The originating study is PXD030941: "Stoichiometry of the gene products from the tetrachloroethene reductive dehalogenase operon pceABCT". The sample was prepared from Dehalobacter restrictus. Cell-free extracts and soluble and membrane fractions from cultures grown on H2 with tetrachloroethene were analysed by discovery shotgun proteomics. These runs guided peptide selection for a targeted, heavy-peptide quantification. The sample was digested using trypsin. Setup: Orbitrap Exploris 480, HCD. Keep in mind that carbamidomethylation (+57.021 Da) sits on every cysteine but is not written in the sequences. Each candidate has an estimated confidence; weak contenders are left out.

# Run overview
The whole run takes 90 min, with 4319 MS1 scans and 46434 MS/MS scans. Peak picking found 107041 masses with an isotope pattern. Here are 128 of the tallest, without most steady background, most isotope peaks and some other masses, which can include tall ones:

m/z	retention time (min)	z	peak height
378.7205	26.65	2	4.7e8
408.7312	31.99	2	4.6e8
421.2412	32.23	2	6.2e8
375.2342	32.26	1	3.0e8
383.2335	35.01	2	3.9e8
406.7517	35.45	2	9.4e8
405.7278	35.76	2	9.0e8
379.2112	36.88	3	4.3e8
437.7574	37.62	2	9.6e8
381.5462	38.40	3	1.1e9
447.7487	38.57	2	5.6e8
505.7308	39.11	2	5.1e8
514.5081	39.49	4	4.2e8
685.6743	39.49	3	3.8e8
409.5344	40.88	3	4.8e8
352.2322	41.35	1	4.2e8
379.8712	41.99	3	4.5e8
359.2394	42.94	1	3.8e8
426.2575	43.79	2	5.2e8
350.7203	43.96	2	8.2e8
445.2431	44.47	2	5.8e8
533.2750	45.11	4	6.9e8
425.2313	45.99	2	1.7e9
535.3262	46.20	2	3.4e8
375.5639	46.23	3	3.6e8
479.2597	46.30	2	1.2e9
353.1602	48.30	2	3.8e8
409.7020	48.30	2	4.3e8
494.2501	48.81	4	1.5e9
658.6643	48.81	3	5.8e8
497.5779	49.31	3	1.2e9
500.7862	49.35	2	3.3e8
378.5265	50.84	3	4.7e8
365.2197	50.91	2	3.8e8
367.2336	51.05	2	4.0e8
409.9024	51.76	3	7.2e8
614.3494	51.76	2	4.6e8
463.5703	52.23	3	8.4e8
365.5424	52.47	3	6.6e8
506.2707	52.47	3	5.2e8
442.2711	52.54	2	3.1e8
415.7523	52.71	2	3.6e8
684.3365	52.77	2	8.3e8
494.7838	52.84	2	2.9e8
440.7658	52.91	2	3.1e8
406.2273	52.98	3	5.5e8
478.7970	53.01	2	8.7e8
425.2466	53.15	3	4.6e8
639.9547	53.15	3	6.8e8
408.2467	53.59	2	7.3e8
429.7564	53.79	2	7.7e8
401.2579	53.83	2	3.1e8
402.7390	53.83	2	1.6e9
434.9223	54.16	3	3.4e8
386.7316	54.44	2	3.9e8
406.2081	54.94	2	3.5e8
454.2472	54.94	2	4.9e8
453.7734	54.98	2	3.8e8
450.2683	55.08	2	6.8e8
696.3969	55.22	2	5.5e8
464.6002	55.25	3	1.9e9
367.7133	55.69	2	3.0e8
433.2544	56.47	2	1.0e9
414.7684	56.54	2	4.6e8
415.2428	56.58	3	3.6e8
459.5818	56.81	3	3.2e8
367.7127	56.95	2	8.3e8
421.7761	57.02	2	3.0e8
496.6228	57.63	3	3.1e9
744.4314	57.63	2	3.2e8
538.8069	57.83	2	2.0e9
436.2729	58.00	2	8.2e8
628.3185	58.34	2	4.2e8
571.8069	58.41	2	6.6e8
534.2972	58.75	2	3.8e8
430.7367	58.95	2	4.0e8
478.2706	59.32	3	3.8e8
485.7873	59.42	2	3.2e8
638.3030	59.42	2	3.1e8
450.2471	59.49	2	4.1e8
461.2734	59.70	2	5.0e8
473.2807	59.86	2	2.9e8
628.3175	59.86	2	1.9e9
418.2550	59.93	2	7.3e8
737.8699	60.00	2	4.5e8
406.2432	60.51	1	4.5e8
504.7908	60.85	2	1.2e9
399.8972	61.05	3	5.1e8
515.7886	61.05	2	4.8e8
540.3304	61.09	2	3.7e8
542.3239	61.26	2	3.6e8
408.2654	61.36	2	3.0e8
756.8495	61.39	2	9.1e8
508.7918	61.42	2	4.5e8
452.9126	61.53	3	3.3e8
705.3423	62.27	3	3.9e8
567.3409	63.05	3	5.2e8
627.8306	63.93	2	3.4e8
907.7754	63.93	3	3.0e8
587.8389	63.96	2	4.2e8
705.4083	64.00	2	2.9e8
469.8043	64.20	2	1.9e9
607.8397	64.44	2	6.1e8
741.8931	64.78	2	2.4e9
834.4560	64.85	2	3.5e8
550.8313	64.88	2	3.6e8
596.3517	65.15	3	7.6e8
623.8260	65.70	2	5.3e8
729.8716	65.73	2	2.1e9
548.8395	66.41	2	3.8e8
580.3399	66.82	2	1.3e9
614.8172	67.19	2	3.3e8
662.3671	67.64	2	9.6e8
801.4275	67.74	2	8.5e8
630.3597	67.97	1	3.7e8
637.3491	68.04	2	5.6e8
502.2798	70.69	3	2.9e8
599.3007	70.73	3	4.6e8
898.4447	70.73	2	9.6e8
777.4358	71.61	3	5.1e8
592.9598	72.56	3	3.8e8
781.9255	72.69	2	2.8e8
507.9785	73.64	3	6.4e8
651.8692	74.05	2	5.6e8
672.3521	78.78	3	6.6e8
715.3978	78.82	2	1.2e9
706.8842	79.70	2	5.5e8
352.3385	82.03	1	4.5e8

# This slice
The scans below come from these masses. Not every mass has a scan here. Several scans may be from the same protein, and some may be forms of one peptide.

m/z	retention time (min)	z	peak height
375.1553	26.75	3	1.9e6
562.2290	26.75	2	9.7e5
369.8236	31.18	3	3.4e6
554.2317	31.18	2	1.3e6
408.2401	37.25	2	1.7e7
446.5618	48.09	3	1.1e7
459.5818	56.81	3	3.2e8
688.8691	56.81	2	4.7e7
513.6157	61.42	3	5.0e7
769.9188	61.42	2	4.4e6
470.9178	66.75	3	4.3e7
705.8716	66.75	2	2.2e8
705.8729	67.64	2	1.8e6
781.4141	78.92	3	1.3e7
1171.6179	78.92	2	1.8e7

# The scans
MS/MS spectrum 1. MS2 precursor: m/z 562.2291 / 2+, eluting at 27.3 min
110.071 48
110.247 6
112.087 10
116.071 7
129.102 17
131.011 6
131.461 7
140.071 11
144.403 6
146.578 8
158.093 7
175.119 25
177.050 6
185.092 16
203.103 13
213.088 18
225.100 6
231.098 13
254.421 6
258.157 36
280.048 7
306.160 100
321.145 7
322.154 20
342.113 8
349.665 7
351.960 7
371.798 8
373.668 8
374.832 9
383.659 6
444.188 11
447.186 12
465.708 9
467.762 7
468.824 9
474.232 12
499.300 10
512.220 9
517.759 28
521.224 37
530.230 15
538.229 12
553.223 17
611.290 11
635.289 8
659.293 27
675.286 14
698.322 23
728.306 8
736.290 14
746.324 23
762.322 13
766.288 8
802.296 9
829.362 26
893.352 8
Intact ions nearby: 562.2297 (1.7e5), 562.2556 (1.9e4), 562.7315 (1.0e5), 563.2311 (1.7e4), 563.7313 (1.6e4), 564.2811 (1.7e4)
Best candidate: ETMSHTDM(ox)R
P(correct): 60%
Other contenders: ETM(ox)SHTDMR, 40%
Assigned peaks, taking the likeliest candidate:
110.071  imm H
112.087  imm R-NH3
158.093  y1-NH3
175.119  y1
203.103  a2
213.088  b2-H2O
231.098  b2
258.157  y2-CH4SO
322.154  y2
447.186  y7++
474.232  y4-CH4SO
530.230  p-CH4SO++
538.229  y4
553.223  p-H2O++
611.290  y5-CH4SO
675.286  y5
698.322  y6-CH4SO
762.322  y6
802.296  b7
829.362  y7-CH4SO
893.352  y7

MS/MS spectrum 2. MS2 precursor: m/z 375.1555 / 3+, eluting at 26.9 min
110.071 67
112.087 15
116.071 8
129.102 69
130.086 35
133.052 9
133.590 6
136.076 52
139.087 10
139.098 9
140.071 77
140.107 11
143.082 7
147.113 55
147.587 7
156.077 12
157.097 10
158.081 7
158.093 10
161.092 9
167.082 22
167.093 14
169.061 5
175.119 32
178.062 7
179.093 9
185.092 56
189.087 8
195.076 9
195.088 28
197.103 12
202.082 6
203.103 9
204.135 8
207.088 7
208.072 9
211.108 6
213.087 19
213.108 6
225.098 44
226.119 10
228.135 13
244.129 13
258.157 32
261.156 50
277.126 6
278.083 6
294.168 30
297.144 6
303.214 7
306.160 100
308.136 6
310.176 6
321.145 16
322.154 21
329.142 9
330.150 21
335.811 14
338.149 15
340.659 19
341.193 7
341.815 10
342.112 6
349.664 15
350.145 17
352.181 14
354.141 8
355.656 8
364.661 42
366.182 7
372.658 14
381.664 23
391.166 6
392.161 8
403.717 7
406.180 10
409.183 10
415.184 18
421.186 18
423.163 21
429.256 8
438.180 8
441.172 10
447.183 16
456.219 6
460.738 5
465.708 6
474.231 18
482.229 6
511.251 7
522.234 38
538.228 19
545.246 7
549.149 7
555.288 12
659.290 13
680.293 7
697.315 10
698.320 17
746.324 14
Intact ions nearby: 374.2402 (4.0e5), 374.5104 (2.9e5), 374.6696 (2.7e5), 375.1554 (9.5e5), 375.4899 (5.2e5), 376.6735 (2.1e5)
Best candidate: ETM(ox)SHTDMR
P(correct): 99%
Other contenders: none in contention
Assigned peaks:
110.071  imm H
112.087  imm R-NH3
158.093  y1-NH3
175.119  y1
203.103  a2
213.087  b2-H2O
306.160  y2
321.145  y5-H2O++
330.150  y5++
354.141  internal HTD
364.661  y6-H2O++
415.184  y7-CH4SO++
421.186  y3
438.180  y7-H2O++
441.172  internal SHTD
447.183  y7++
522.234  y4
538.228  b5-CH4SO
659.290  y5
746.324  y6

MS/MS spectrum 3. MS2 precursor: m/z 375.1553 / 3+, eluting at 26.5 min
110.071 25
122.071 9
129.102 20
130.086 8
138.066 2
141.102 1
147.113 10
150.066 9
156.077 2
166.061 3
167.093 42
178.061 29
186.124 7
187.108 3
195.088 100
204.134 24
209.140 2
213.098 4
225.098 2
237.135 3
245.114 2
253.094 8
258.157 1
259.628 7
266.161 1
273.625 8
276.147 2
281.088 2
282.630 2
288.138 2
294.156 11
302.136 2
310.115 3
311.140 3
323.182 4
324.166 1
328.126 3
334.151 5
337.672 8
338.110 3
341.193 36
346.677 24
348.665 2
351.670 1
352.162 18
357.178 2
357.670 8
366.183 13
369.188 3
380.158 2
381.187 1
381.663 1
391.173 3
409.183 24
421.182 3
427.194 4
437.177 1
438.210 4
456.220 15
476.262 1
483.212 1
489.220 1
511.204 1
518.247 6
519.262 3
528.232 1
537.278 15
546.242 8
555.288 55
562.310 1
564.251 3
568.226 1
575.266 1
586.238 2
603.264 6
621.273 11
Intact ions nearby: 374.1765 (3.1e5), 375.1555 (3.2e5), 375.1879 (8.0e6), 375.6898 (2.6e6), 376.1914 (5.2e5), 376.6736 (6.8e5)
Best candidate: ETMSHTDM(ox)R
P(correct): 85%
Other contenders: none in contention
Assigned peaks:
110.071  imm H
258.157  y2-CH4SO
381.663  y6++
437.177  y3
568.226  b5-H2O
586.238  b5

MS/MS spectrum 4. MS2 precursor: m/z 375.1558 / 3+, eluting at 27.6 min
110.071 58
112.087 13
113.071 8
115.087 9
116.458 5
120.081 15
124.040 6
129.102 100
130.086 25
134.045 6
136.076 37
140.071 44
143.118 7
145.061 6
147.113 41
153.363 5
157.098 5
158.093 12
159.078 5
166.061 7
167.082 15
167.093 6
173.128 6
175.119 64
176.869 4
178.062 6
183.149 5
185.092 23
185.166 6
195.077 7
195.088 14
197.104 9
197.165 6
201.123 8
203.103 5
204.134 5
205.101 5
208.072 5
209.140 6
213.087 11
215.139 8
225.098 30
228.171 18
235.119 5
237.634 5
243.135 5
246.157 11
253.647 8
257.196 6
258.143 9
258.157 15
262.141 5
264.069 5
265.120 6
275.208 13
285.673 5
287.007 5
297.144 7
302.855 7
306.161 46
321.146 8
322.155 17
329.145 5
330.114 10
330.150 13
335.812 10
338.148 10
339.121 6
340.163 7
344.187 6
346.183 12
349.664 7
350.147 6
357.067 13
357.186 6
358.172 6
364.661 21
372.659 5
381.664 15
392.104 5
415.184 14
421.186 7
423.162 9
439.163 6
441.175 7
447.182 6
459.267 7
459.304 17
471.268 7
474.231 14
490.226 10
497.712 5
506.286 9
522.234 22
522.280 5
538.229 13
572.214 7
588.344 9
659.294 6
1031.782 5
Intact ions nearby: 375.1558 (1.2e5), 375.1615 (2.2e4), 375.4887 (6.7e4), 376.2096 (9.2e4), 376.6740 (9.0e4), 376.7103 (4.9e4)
The same precursor as scan 2. The peaks in common include that scan's y1, y2, y3, y4, y5, y5++ and y7++.
Best candidate: ETM(ox)SHTDMR
P(correct): 95%
Other contenders: none in contention
Assigned peaks:
110.071  imm H
112.087  imm R-NH3
158.093  y1-NH3
175.119  y1
203.103  a2
213.087  b2-H2O
306.161  y2
321.146  y5-H2O++
330.150  y5++
364.661  y6-H2O++
415.184  y7-CH4SO++
421.186  y3
441.175  internal SHTD
447.182  y7++
497.712  y8++
522.234  y4
538.229  b5-CH4SO
659.294  y5

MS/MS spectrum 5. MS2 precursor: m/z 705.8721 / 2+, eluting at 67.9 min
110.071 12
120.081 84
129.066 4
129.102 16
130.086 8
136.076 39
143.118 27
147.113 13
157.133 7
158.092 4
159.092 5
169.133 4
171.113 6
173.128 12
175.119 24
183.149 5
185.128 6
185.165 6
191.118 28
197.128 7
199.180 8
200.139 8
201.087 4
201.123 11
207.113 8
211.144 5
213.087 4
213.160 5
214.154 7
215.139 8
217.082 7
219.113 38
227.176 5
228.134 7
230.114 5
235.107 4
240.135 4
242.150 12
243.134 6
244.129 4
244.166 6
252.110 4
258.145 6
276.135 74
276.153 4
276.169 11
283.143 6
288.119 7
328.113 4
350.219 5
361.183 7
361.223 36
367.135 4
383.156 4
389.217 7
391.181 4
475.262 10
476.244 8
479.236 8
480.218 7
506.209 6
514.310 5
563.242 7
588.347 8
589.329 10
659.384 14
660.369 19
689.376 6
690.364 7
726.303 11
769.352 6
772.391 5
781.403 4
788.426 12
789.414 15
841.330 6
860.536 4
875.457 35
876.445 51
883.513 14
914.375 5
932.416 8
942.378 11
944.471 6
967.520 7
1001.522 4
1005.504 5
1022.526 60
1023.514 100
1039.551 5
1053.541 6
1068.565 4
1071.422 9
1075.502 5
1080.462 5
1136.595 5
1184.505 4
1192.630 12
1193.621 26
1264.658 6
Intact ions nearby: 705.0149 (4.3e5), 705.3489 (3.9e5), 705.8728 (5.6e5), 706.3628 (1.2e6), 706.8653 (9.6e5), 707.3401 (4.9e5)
Best candidate: FAGIFSEALAQTR
P(correct): 99%
Other contenders: none in contention
Assigned peaks:
120.081  imm F
158.092  y1-NH3
175.119  y1
191.118  a2
219.113  b2
242.150  internal AGI
276.135  b3
276.169  y2
288.119  internal SEA
361.223  a4
389.217  b4
475.262  y4
588.347  y5
659.384  y6
788.426  y7
875.457  y8
1005.504  y9-NH3
1022.526  y9
1192.630  y11
Probably mixed in: NHNIPLLQIETDYSDADR (3+, m/z 705.34): b2 252.110, y3 361.183, b4 479.236, y5 563.242, b6 689.376, y6 726.303, y7 841.330, y8 942.378, y9 1071.422, y10 1184.505

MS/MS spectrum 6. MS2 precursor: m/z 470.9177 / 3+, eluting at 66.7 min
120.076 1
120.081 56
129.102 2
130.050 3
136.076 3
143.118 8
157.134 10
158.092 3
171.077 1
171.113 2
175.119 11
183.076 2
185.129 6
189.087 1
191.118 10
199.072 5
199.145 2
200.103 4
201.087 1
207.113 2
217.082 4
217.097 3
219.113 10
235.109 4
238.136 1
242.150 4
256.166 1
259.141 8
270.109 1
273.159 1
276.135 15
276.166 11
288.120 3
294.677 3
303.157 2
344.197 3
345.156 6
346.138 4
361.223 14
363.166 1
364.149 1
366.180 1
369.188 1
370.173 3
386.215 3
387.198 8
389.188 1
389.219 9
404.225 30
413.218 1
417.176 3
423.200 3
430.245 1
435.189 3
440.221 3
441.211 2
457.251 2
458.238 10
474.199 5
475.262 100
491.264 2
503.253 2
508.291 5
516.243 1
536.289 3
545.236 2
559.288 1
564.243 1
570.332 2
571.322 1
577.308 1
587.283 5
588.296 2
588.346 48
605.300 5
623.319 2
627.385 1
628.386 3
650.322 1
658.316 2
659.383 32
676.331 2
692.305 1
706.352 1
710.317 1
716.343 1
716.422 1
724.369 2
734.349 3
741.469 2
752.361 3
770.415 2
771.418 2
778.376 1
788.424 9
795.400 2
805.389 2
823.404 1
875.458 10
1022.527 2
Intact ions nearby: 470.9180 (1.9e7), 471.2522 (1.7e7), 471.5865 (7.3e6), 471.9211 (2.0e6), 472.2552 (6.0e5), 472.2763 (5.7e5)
Same neutral mass as scan 5, in a different charge state. The peaks in common include scan 5's y1, y2, y4, y5, y6, y7, y8 and y9.
Best candidate: FAGIFSEALAQTR
P(correct): 99%
Other contenders: none in contention
Assigned peaks:
120.081  imm F
143.118  internal GI-CO
157.134  internal AL-CO
158.092  y1-NH3
171.113  internal GI
175.119  y1
183.076  internal EA-H2O
185.129  internal AL
189.087  internal SE-CO
191.118  a2
199.072  internal SE-H2O
200.103  internal AQ
201.087  internal EA
207.113  internal FS-CO
217.082  internal SE
217.097  internal FS-H2O
219.113  b2
235.109  internal FS
238.136  y4++
242.150  internal AGI
256.166  internal ALA
259.141  y2-NH3
270.109  internal SEA-H2O
276.135  b3
276.166  y2
288.120  internal SEA
294.677  y5++
346.138  internal FSE-H2O
361.223  a4
364.149  internal FSE
386.215  y3-H2O
387.198  y3-NH3
389.219  b4
404.225  y3
435.189  internal FSEA
457.251  y4-H2O
458.238  y4-NH3
475.262  y4
503.253  y9-NH3++
508.291  a5
536.289  b5
570.332  y5-H2O
571.322  y5-NH3
588.346  y5
623.319  b6
659.383  y6
724.369  a7
734.349  b7-H2O
752.361  b7
770.415  y7-H2O
788.424  y7
795.400  a8
805.389  b8-H2O
823.404  b8
875.458  y8
1022.527  y9

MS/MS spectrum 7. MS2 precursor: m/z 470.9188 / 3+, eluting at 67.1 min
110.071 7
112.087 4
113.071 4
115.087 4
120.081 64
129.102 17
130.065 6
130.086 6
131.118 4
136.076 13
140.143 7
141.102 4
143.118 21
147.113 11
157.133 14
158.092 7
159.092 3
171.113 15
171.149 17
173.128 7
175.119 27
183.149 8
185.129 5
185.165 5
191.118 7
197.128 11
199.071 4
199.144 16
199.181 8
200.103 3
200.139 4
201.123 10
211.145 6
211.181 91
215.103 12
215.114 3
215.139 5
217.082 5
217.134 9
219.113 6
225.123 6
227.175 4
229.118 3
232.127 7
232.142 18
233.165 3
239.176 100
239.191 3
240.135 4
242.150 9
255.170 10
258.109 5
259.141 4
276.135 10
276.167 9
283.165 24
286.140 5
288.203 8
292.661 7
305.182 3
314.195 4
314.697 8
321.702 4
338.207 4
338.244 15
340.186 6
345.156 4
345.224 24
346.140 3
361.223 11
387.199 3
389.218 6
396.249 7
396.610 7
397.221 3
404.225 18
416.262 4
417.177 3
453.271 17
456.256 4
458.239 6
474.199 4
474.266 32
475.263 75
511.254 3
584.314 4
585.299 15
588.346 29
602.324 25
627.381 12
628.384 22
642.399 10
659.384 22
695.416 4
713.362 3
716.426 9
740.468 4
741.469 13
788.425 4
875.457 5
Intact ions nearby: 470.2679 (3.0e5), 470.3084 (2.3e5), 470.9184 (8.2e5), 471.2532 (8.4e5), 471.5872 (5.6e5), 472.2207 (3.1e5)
Same precursor as scan 6 and at about the same time. Shared peaks include scan 6's y1, y2, y3, y4, y5, y6, y7 and y8.
Best candidate: FAGIFSEALAQTR
P(correct): 99%
Other contenders: none in contention
Assigned peaks:
112.087  imm R-NH3
120.081  imm F
158.092  y1-NH3
175.119  y1
191.118  a2
219.113  b2
242.150  internal AGI
259.141  y2-NH3
276.135  b3
276.167  y2
361.223  a4
387.199  y3-NH3
389.218  b4
404.225  y3
458.239  y4-NH3
475.263  y4
588.346  y5
659.384  y6
788.425  y7
875.457  y8

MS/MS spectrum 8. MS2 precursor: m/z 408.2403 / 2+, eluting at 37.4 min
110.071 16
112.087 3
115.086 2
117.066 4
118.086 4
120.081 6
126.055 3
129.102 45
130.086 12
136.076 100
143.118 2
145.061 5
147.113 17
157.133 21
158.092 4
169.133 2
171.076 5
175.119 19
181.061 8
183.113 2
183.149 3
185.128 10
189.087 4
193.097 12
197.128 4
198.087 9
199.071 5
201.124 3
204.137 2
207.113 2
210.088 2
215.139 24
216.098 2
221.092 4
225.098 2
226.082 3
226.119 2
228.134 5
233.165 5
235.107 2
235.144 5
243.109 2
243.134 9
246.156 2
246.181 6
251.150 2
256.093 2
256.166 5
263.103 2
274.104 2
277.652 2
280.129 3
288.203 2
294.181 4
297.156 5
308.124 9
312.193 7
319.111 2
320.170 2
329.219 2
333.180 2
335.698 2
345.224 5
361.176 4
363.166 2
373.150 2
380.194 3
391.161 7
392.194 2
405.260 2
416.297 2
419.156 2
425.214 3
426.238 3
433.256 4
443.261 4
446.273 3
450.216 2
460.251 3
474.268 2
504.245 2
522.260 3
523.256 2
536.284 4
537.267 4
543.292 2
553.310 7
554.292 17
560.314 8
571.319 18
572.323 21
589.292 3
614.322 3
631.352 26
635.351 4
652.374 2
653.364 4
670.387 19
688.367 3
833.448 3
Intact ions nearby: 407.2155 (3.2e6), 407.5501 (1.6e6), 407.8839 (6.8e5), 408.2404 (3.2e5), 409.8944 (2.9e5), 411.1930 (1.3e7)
Best candidate: ALANTVAR
P(correct): 98%
Other contenders: none in contention
Assigned peaks:
112.087  imm R-NH3
157.133  a2
158.092  y1-NH3
175.119  y1
185.128  b2
246.156  y2
256.166  b3
345.224  y3
446.273  y4
543.292  y5-NH3
560.314  y5
614.322  y6-NH3
631.352  y6

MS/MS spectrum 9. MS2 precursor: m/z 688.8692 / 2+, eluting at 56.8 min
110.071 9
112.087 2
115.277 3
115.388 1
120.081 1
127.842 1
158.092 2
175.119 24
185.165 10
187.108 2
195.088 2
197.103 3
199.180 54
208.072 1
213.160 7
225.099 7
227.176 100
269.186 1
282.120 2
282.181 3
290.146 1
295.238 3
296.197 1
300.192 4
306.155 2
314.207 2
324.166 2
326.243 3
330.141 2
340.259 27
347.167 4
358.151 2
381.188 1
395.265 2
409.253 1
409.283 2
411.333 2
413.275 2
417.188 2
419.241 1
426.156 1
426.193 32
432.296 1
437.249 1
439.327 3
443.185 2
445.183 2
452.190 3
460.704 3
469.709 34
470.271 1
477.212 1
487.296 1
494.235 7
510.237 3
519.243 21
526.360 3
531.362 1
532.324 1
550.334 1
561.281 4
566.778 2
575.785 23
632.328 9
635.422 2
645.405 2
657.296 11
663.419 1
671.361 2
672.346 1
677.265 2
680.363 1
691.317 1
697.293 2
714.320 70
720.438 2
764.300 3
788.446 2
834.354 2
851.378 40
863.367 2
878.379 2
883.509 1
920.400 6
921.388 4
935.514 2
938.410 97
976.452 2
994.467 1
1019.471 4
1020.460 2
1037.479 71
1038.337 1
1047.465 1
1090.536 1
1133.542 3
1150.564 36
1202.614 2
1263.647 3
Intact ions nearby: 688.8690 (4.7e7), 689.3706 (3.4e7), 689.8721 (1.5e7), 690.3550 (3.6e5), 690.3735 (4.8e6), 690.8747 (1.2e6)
Best candidate: LLIVSHGYFGDR
P(correct): 99%
Other contenders: none in contention
Assigned peaks:
110.071  imm H
112.087  imm R-NH3
120.081  imm F
158.092  y1-NH3
175.119  y1
185.165  internal IV-CO
187.108  internal VS
195.088  internal HG
197.103  internal SH-CO
199.180  a2
213.160  internal IV
225.099  internal SH
227.176  b2
282.120  internal SHG
282.181  internal IVS-H2O
290.146  y2
300.192  internal IVS
306.155  internal VSH-H2O
324.166  internal VSH
326.243  internal LIV
330.141  y3-NH3
340.259  b3
347.167  y3
358.151  internal HGY
381.188  internal VSHG
411.333  a4
413.275  internal LIVS
417.188  y7-H2O++
426.193  y7++
437.249  internal IVSH
439.327  b4
445.183  internal SHGY
460.704  y8-H2O++
469.709  y8++
477.212  y4-NH3
494.235  y4
510.237  y9-H2O++
519.243  y9++
526.360  b5
566.778  y10-H2O++
575.785  y10++
632.328  y11++
635.422  a6
645.405  b6-H2O
657.296  y5
663.419  b6
697.293  y6-NH3
714.320  y6
720.438  b7
834.354  y7-NH3
851.378  y7
883.509  b8
920.400  y8-H2O
921.388  y8-NH3
938.410  y8
1019.471  y9-H2O
1020.460  y9-NH3
1037.479  y9
1133.542  y10-NH3
1150.564  y10
1202.614  b11
1263.647  y11

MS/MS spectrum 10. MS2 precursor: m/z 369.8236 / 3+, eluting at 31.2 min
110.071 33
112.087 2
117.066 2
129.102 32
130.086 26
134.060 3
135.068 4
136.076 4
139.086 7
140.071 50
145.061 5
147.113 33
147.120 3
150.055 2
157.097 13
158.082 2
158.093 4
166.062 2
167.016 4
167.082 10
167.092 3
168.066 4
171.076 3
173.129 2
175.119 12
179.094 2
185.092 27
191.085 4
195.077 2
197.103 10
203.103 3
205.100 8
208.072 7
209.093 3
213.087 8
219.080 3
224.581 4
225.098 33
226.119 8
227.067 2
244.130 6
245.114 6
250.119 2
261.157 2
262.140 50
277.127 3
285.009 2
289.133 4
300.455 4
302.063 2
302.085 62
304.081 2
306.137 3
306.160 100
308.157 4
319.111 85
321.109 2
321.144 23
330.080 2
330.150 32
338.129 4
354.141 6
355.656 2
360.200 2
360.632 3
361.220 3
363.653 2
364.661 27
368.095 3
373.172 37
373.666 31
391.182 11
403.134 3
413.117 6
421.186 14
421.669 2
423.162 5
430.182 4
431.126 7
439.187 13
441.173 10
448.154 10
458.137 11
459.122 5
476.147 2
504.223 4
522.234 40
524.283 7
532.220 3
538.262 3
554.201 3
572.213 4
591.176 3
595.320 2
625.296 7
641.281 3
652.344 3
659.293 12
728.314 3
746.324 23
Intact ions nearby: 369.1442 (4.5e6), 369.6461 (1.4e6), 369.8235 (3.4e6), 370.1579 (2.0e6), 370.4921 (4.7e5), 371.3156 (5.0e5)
Compared with scan 2, the neutral mass is about 16.00 Da lighter. The peaks in common include scan 2's y1, y2, y3, y4, y5, y5++ and y6. Shifted by that mass, divided by the ion's charge: that scan's y7++ to 439.187.
Best candidate: ETMSHTDMR
P(correct): 99%
Other contenders: none in contention
Assigned peaks:
110.071  imm H
112.087  imm R-NH3
158.093  y1-NH3
175.119  y1
203.103  a2
213.087  b2-H2O
289.133  y2-NH3
306.160  y2
321.144  y5-H2O++
330.150  y5++
354.141  internal HTD
364.661  y6-H2O++
373.666  y6++
421.186  y3
430.182  y7-H2O++
439.187  y7++
441.173  internal SHTD
504.223  y4-H2O
522.234  y4
641.281  y5-H2O
659.293  y5
728.314  y6-H2O
746.324  y6
Probably mixed in: SGAYVSR (2+, m/z 370.19): b2 145.061, y3 361.220, y4 524.283, y5 595.320, y6 652.344

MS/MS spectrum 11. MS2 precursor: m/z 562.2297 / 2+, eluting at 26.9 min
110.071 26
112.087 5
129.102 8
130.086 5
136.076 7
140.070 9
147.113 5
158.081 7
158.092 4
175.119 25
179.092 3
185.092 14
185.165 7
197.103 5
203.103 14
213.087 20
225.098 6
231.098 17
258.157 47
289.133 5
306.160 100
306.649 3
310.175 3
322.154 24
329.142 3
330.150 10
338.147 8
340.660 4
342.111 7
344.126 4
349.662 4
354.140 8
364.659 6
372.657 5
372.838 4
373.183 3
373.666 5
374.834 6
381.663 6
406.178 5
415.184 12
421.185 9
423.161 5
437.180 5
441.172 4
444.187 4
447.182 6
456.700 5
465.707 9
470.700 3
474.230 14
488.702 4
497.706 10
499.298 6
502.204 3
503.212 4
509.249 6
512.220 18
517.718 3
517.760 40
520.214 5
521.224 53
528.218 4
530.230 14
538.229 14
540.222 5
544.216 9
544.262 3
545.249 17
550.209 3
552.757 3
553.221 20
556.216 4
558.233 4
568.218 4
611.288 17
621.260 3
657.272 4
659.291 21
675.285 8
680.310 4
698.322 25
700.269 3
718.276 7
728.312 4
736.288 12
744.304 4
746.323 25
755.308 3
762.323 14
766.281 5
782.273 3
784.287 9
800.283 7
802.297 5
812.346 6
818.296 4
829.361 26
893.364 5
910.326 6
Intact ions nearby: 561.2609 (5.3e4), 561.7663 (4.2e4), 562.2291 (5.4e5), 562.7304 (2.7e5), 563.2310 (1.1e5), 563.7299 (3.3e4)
The same neutral mass as scan 4, at another charge. A modification may sit on another residue here, which would move the fragments between the two sites. Recurring here: that scan's y1, y7++ and y8++.
Best candidate: ETMSHTDM(ox)R
P(correct): 98%
Other contenders: none in contention
Assigned peaks:
110.071  imm H
112.087  imm R-NH3
158.092  y1-NH3
175.119  y1
203.103  a2
213.087  b2-H2O
231.098  b2
258.157  y2-CH4SO
322.154  y2
329.142  y5-H2O++
338.147  y5++
344.126  b3-H2O
349.662  y6-CH4SO++
354.140  internal HTD
372.657  y6-H2O++
373.183  y3-CH4SO
381.663  y6++
415.184  y7-CH4SO++
437.180  y3
441.172  internal SHTD
447.182  y7++
465.707  y8-CH4SO++
474.230  y4-CH4SO
488.702  y8-H2O++
497.706  y8++
520.214  y4-H2O
530.230  p-CH4SO++
538.229  y4
553.221  p-H2O++
568.218  b5-H2O
611.288  y5-CH4SO
657.272  y5-H2O
675.285  y5
698.322  y6-CH4SO
744.304  y6-H2O
762.323  y6
784.287  b7-H2O
802.297  b7
829.361  y7-CH4SO
893.364  y7

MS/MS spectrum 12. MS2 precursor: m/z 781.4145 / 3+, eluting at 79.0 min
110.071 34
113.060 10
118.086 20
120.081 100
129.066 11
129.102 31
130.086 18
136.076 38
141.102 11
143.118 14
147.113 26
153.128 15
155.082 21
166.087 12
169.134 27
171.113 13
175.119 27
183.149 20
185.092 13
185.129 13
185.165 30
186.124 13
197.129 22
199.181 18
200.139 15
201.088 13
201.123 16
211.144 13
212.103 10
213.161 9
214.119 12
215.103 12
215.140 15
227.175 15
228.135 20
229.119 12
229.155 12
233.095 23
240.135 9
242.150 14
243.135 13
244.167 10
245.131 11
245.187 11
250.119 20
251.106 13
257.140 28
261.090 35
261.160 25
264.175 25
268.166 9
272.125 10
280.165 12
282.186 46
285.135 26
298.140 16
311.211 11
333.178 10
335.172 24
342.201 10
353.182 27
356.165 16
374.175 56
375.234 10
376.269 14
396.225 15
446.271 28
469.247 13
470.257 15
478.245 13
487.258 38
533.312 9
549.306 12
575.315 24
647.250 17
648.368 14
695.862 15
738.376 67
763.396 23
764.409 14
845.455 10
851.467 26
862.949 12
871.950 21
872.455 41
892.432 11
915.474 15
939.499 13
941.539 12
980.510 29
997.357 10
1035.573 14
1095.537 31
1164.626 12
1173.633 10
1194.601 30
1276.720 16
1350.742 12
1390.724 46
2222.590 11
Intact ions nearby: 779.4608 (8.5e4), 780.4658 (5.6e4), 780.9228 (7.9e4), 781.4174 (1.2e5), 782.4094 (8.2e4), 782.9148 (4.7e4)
Best candidate: EMLLIPGPTPVVDEIYEALSR
P(correct): 99%
Other contenders: none in contention
Assigned peaks:
136.076  imm Y
175.119  y1
233.095  a2
261.090  b2
268.166  internal IPG
353.182  internal PGPT
356.165  b3-H2O
374.175  b3
375.234  y3
446.271  y4
469.247  b4-H2O
487.258  b4
549.306  internal PGPTPV
575.315  y5
695.862  y12++
738.376  y6
851.467  b8
862.949  y16-H2O++
871.950  y16++
872.455  y16++ isotope
980.510  y8
1095.537  y9
1194.601  y10
1390.724  y12

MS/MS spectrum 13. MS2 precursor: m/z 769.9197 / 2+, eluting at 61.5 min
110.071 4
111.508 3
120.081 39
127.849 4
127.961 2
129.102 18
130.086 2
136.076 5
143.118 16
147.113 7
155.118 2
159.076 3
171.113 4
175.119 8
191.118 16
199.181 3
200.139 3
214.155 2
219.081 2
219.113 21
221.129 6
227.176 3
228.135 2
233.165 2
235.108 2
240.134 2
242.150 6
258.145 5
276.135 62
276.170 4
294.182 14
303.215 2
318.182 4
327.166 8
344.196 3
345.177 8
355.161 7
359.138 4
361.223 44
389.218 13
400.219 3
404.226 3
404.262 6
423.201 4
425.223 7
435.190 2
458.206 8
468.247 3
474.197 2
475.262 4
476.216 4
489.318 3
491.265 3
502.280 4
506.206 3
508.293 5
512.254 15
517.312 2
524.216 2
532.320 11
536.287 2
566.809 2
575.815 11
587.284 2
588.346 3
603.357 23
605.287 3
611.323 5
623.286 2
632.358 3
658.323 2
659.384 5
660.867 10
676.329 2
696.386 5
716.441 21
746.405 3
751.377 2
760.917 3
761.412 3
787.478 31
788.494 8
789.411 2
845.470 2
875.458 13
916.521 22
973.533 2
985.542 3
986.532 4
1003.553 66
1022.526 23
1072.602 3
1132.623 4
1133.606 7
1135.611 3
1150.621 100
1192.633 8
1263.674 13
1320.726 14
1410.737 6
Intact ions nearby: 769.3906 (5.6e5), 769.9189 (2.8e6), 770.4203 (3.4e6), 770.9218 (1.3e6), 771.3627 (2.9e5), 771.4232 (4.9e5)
Compared with scan 7, this peptide measures about 128.09 Da heavier. Recurring here: that scan's b2, b3 and b4. Moved by the same mass: that scan's y1 to 303.215 (y2 here), y2 to 404.262 (y3 here), y3 to 532.320 (y4 here), y4 to 603.357 (y5 here), y5 to 716.441 (y6 here).
Best candidate: FAGIFSEALAQTRK
P(correct): 99%
Other contenders: none in contention
Assigned peaks:
120.081  imm F
129.102  y1-H2O
130.086  y1-NH3
143.118  internal GI-CO
147.113  y1
171.113  internal GI
191.118  a2
219.113  b2
235.108  internal FS
242.150  internal AGI
276.135  b3
303.215  y2
318.182  internal GIF
361.223  a4
389.218  b4
404.262  y3
435.190  internal FSEA
502.280  y9++
508.293  a5
532.320  y4
536.287  b5
566.809  y10-H2O++
575.815  y10++
603.357  y5
632.358  y11++
660.867  y12++
696.386  y13++
716.441  y6
760.917  p-H2O++
761.412  p-NH3++
787.478  y7
916.521  y8
985.542  y9-H2O
986.532  y9-NH3
1003.553  y9
1150.621  y10
1320.726  y12

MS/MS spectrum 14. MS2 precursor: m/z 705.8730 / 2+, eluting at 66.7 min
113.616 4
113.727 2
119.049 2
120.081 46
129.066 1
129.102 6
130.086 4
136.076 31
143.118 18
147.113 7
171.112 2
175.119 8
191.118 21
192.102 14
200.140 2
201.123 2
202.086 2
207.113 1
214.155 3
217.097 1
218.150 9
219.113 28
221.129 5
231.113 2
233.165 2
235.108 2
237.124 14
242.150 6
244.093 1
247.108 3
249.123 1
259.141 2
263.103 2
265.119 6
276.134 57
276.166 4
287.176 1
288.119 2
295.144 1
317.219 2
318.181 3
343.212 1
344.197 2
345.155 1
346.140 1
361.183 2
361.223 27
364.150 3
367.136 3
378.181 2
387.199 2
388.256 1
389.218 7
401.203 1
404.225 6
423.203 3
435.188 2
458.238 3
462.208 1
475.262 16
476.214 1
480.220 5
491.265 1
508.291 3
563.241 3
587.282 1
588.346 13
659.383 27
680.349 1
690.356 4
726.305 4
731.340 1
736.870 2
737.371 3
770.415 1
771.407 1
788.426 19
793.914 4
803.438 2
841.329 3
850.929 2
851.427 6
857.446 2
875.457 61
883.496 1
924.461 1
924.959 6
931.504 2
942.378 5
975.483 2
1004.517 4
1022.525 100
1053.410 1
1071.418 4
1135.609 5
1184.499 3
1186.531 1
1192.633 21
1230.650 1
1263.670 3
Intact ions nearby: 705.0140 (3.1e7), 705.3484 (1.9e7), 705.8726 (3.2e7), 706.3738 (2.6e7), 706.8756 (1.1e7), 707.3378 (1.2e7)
Same neutral mass as scan 6, at another charge and at about the same time. The peaks in common include that scan's y2, y3, y4, y5, y6, y7, y8 and y9.
Best candidate: FAGIFSEALAQTR
P(correct): 99%
Other contenders: none in contention
Assigned peaks:
120.081  imm F
129.066  internal AG
143.118  internal GI-CO
171.112  internal GI
175.119  y1
191.118  a2
207.113  internal FS-CO
217.097  internal FS-H2O
219.113  b2
235.108  internal FS
242.150  internal AGI
259.141  y2-NH3
276.134  b3
276.166  y2
288.119  internal SEA
318.181  internal GIF
346.140  internal FSE-H2O
361.223  a4
364.150  internal FSE
387.199  y3-NH3
389.218  b4
401.203  internal SEAL
404.225  y3
435.188  internal FSEA
458.238  y4-NH3
475.262  y4
588.346  y5
659.383  y6
770.415  y7-H2O
771.407  y7-NH3
788.426  y7
857.446  y8-H2O
875.457  y8
1004.517  y9-H2O
1022.525  y9
1135.609  y10
1192.633  y11
1263.670  y12

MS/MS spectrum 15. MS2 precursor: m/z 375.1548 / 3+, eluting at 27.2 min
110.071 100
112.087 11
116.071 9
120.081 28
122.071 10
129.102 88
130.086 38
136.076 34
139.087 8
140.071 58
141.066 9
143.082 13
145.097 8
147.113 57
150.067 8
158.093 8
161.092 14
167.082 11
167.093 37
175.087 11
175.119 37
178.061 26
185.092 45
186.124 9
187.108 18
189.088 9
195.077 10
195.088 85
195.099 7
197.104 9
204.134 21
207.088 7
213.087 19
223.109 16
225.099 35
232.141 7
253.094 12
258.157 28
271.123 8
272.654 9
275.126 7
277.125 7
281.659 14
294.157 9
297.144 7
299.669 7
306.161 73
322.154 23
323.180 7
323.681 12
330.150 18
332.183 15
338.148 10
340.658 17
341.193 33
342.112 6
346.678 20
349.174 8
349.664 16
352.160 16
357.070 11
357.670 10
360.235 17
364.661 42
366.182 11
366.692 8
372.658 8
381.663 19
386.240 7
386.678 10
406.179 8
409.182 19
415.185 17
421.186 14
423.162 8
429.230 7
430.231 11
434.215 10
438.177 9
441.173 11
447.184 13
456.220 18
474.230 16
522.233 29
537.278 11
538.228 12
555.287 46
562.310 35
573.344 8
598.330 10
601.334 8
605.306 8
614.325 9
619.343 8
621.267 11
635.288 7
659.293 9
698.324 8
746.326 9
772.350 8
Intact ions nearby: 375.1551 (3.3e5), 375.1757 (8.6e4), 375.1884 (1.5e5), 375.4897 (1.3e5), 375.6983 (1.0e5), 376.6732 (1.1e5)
The same precursor as scan 2 and at about the same time. The peaks in common include that scan's y1, y2, y3, y4, y5, y5++, y6 and y7++.
Best candidate: ETM(ox)SHTDMR
P(correct): 99%
Other contenders: none in contention
Assigned peaks:
110.071  imm H
112.087  imm R-NH3
158.093  y1-NH3
175.119  y1
213.087  b2-H2O
306.161  y2
330.150  y5++
364.661  y6-H2O++
415.185  y7-CH4SO++
421.186  y3
438.177  y7-H2O++
441.173  internal SHTD
447.184  y7++
522.233  y4
538.228  b5-CH4SO
659.293  y5
746.326  y6

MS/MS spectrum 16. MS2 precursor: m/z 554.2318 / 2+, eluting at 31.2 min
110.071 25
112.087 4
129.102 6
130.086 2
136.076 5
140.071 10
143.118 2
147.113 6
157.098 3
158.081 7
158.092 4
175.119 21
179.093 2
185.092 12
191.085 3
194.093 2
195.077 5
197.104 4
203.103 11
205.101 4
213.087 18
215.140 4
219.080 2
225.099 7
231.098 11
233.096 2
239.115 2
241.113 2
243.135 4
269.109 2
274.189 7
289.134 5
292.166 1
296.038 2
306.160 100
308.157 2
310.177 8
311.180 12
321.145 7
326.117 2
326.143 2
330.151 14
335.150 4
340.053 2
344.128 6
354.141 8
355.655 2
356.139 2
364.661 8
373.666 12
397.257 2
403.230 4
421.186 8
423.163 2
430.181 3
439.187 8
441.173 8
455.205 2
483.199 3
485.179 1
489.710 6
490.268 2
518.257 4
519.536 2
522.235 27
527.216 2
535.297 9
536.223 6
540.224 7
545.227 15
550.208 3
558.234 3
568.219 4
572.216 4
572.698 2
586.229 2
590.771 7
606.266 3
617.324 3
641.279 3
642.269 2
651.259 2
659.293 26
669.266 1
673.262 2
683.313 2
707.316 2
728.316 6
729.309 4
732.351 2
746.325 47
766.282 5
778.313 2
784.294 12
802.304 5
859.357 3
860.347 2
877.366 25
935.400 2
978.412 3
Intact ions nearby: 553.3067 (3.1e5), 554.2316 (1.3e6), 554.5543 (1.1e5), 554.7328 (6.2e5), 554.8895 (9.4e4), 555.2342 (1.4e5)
Same neutral mass as scan 10, at another charge and at about the same time. Shared peaks include scan 10's y2, y3, y4, y5, y5++, y6, y6++ and y7++.
Best candidate: ETMSHTDMR
P(correct): 99%
Other contenders: none in contention
Assigned peaks:
110.071  imm H
112.087  imm R-NH3
158.092  y1-NH3
175.119  y1
191.085  internal MS-CO
197.104  internal SH-CO
203.103  a2
205.101  internal TM-CO
213.087  b2-H2O
219.080  internal MS
225.099  internal SH
231.098  b2
233.096  internal TM
239.115  internal HT
289.134  y2-NH3
306.160  y2
321.145  y5-H2O++
326.143  internal SHT
330.151  y5++
344.128  b3-H2O
354.141  internal HTD
356.139  internal MSH
364.661  y6-H2O++
373.666  y6++
421.186  y3
430.181  y7-H2O++
439.187  y7++
441.173  internal SHTD
485.179  internal HTDM
489.710  y8++
522.235  y4
545.227  p-H2O++
558.234  a5
568.219  b5-H2O
586.229  b5
641.279  y5-H2O
642.269  y5-NH3
659.293  y5
669.266  b6-H2O
728.316  y6-H2O
746.325  y6
784.294  b7-H2O
802.304  b7
859.357  y7-H2O
860.347  y7-NH3
877.366  y7
978.412  y8

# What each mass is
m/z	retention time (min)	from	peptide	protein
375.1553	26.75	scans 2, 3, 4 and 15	ETM(ox)SHTDMR	Aminotransferase class V-fold PLP-dependent enzyme (A0A857DK66)
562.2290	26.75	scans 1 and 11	ETMSHTDM(ox)R	Aminotransferase class V-fold PLP-dependent enzyme (A0A857DK66)
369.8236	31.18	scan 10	ETMSHTDMR	Aminotransferase class V-fold PLP-dependent enzyme (A0A857DK66)
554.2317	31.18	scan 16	ETMSHTDMR	Aminotransferase class V-fold PLP-dependent enzyme (A0A857DK66)
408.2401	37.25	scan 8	ALANTVAR	Aminotransferase class V-fold PLP-dependent enzyme (A0A857DK66)
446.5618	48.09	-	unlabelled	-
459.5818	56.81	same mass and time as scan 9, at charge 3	LLIVSHGYFGDR	Aminotransferase class V-fold PLP-dependent enzyme (A0A857DK66)
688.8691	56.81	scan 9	LLIVSHGYFGDR	Aminotransferase class V-fold PLP-dependent enzyme (A0A857DK66)
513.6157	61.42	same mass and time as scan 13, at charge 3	FAGIFSEALAQTRK	Aminotransferase class V-fold PLP-dependent enzyme (A0A857DK66)
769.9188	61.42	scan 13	FAGIFSEALAQTRK	Aminotransferase class V-fold PLP-dependent enzyme (A0A857DK66)
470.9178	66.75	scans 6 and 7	FAGIFSEALAQTR	Aminotransferase class V-fold PLP-dependent enzyme (A0A857DK66)
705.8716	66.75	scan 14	FAGIFSEALAQTR	Aminotransferase class V-fold PLP-dependent enzyme (A0A857DK66)
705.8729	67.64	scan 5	FAGIFSEALAQTR	Aminotransferase class V-fold PLP-dependent enzyme (A0A857DK66)
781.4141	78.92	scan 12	EMLLIPGPTPVVDEIYEALSR	Aminotransferase class V-fold PLP-dependent enzyme (A0A857DK66)
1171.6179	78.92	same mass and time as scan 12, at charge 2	EMLLIPGPTPVVDEIYEALSR	Aminotransferase class V-fold PLP-dependent enzyme (A0A857DK66)

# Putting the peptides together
- Scans 1, 2, 3, 4, 5, 6, 7, 8, 9, 10, 11, 12, 13, 14, 15 and 16: 6 peptides of Aminotransferase class V-fold PLP-dependent enzyme (GQ588_14475, A0A857DK66). These scans cover residues 5-48, 70-77 and 81-92 of its 389 residues.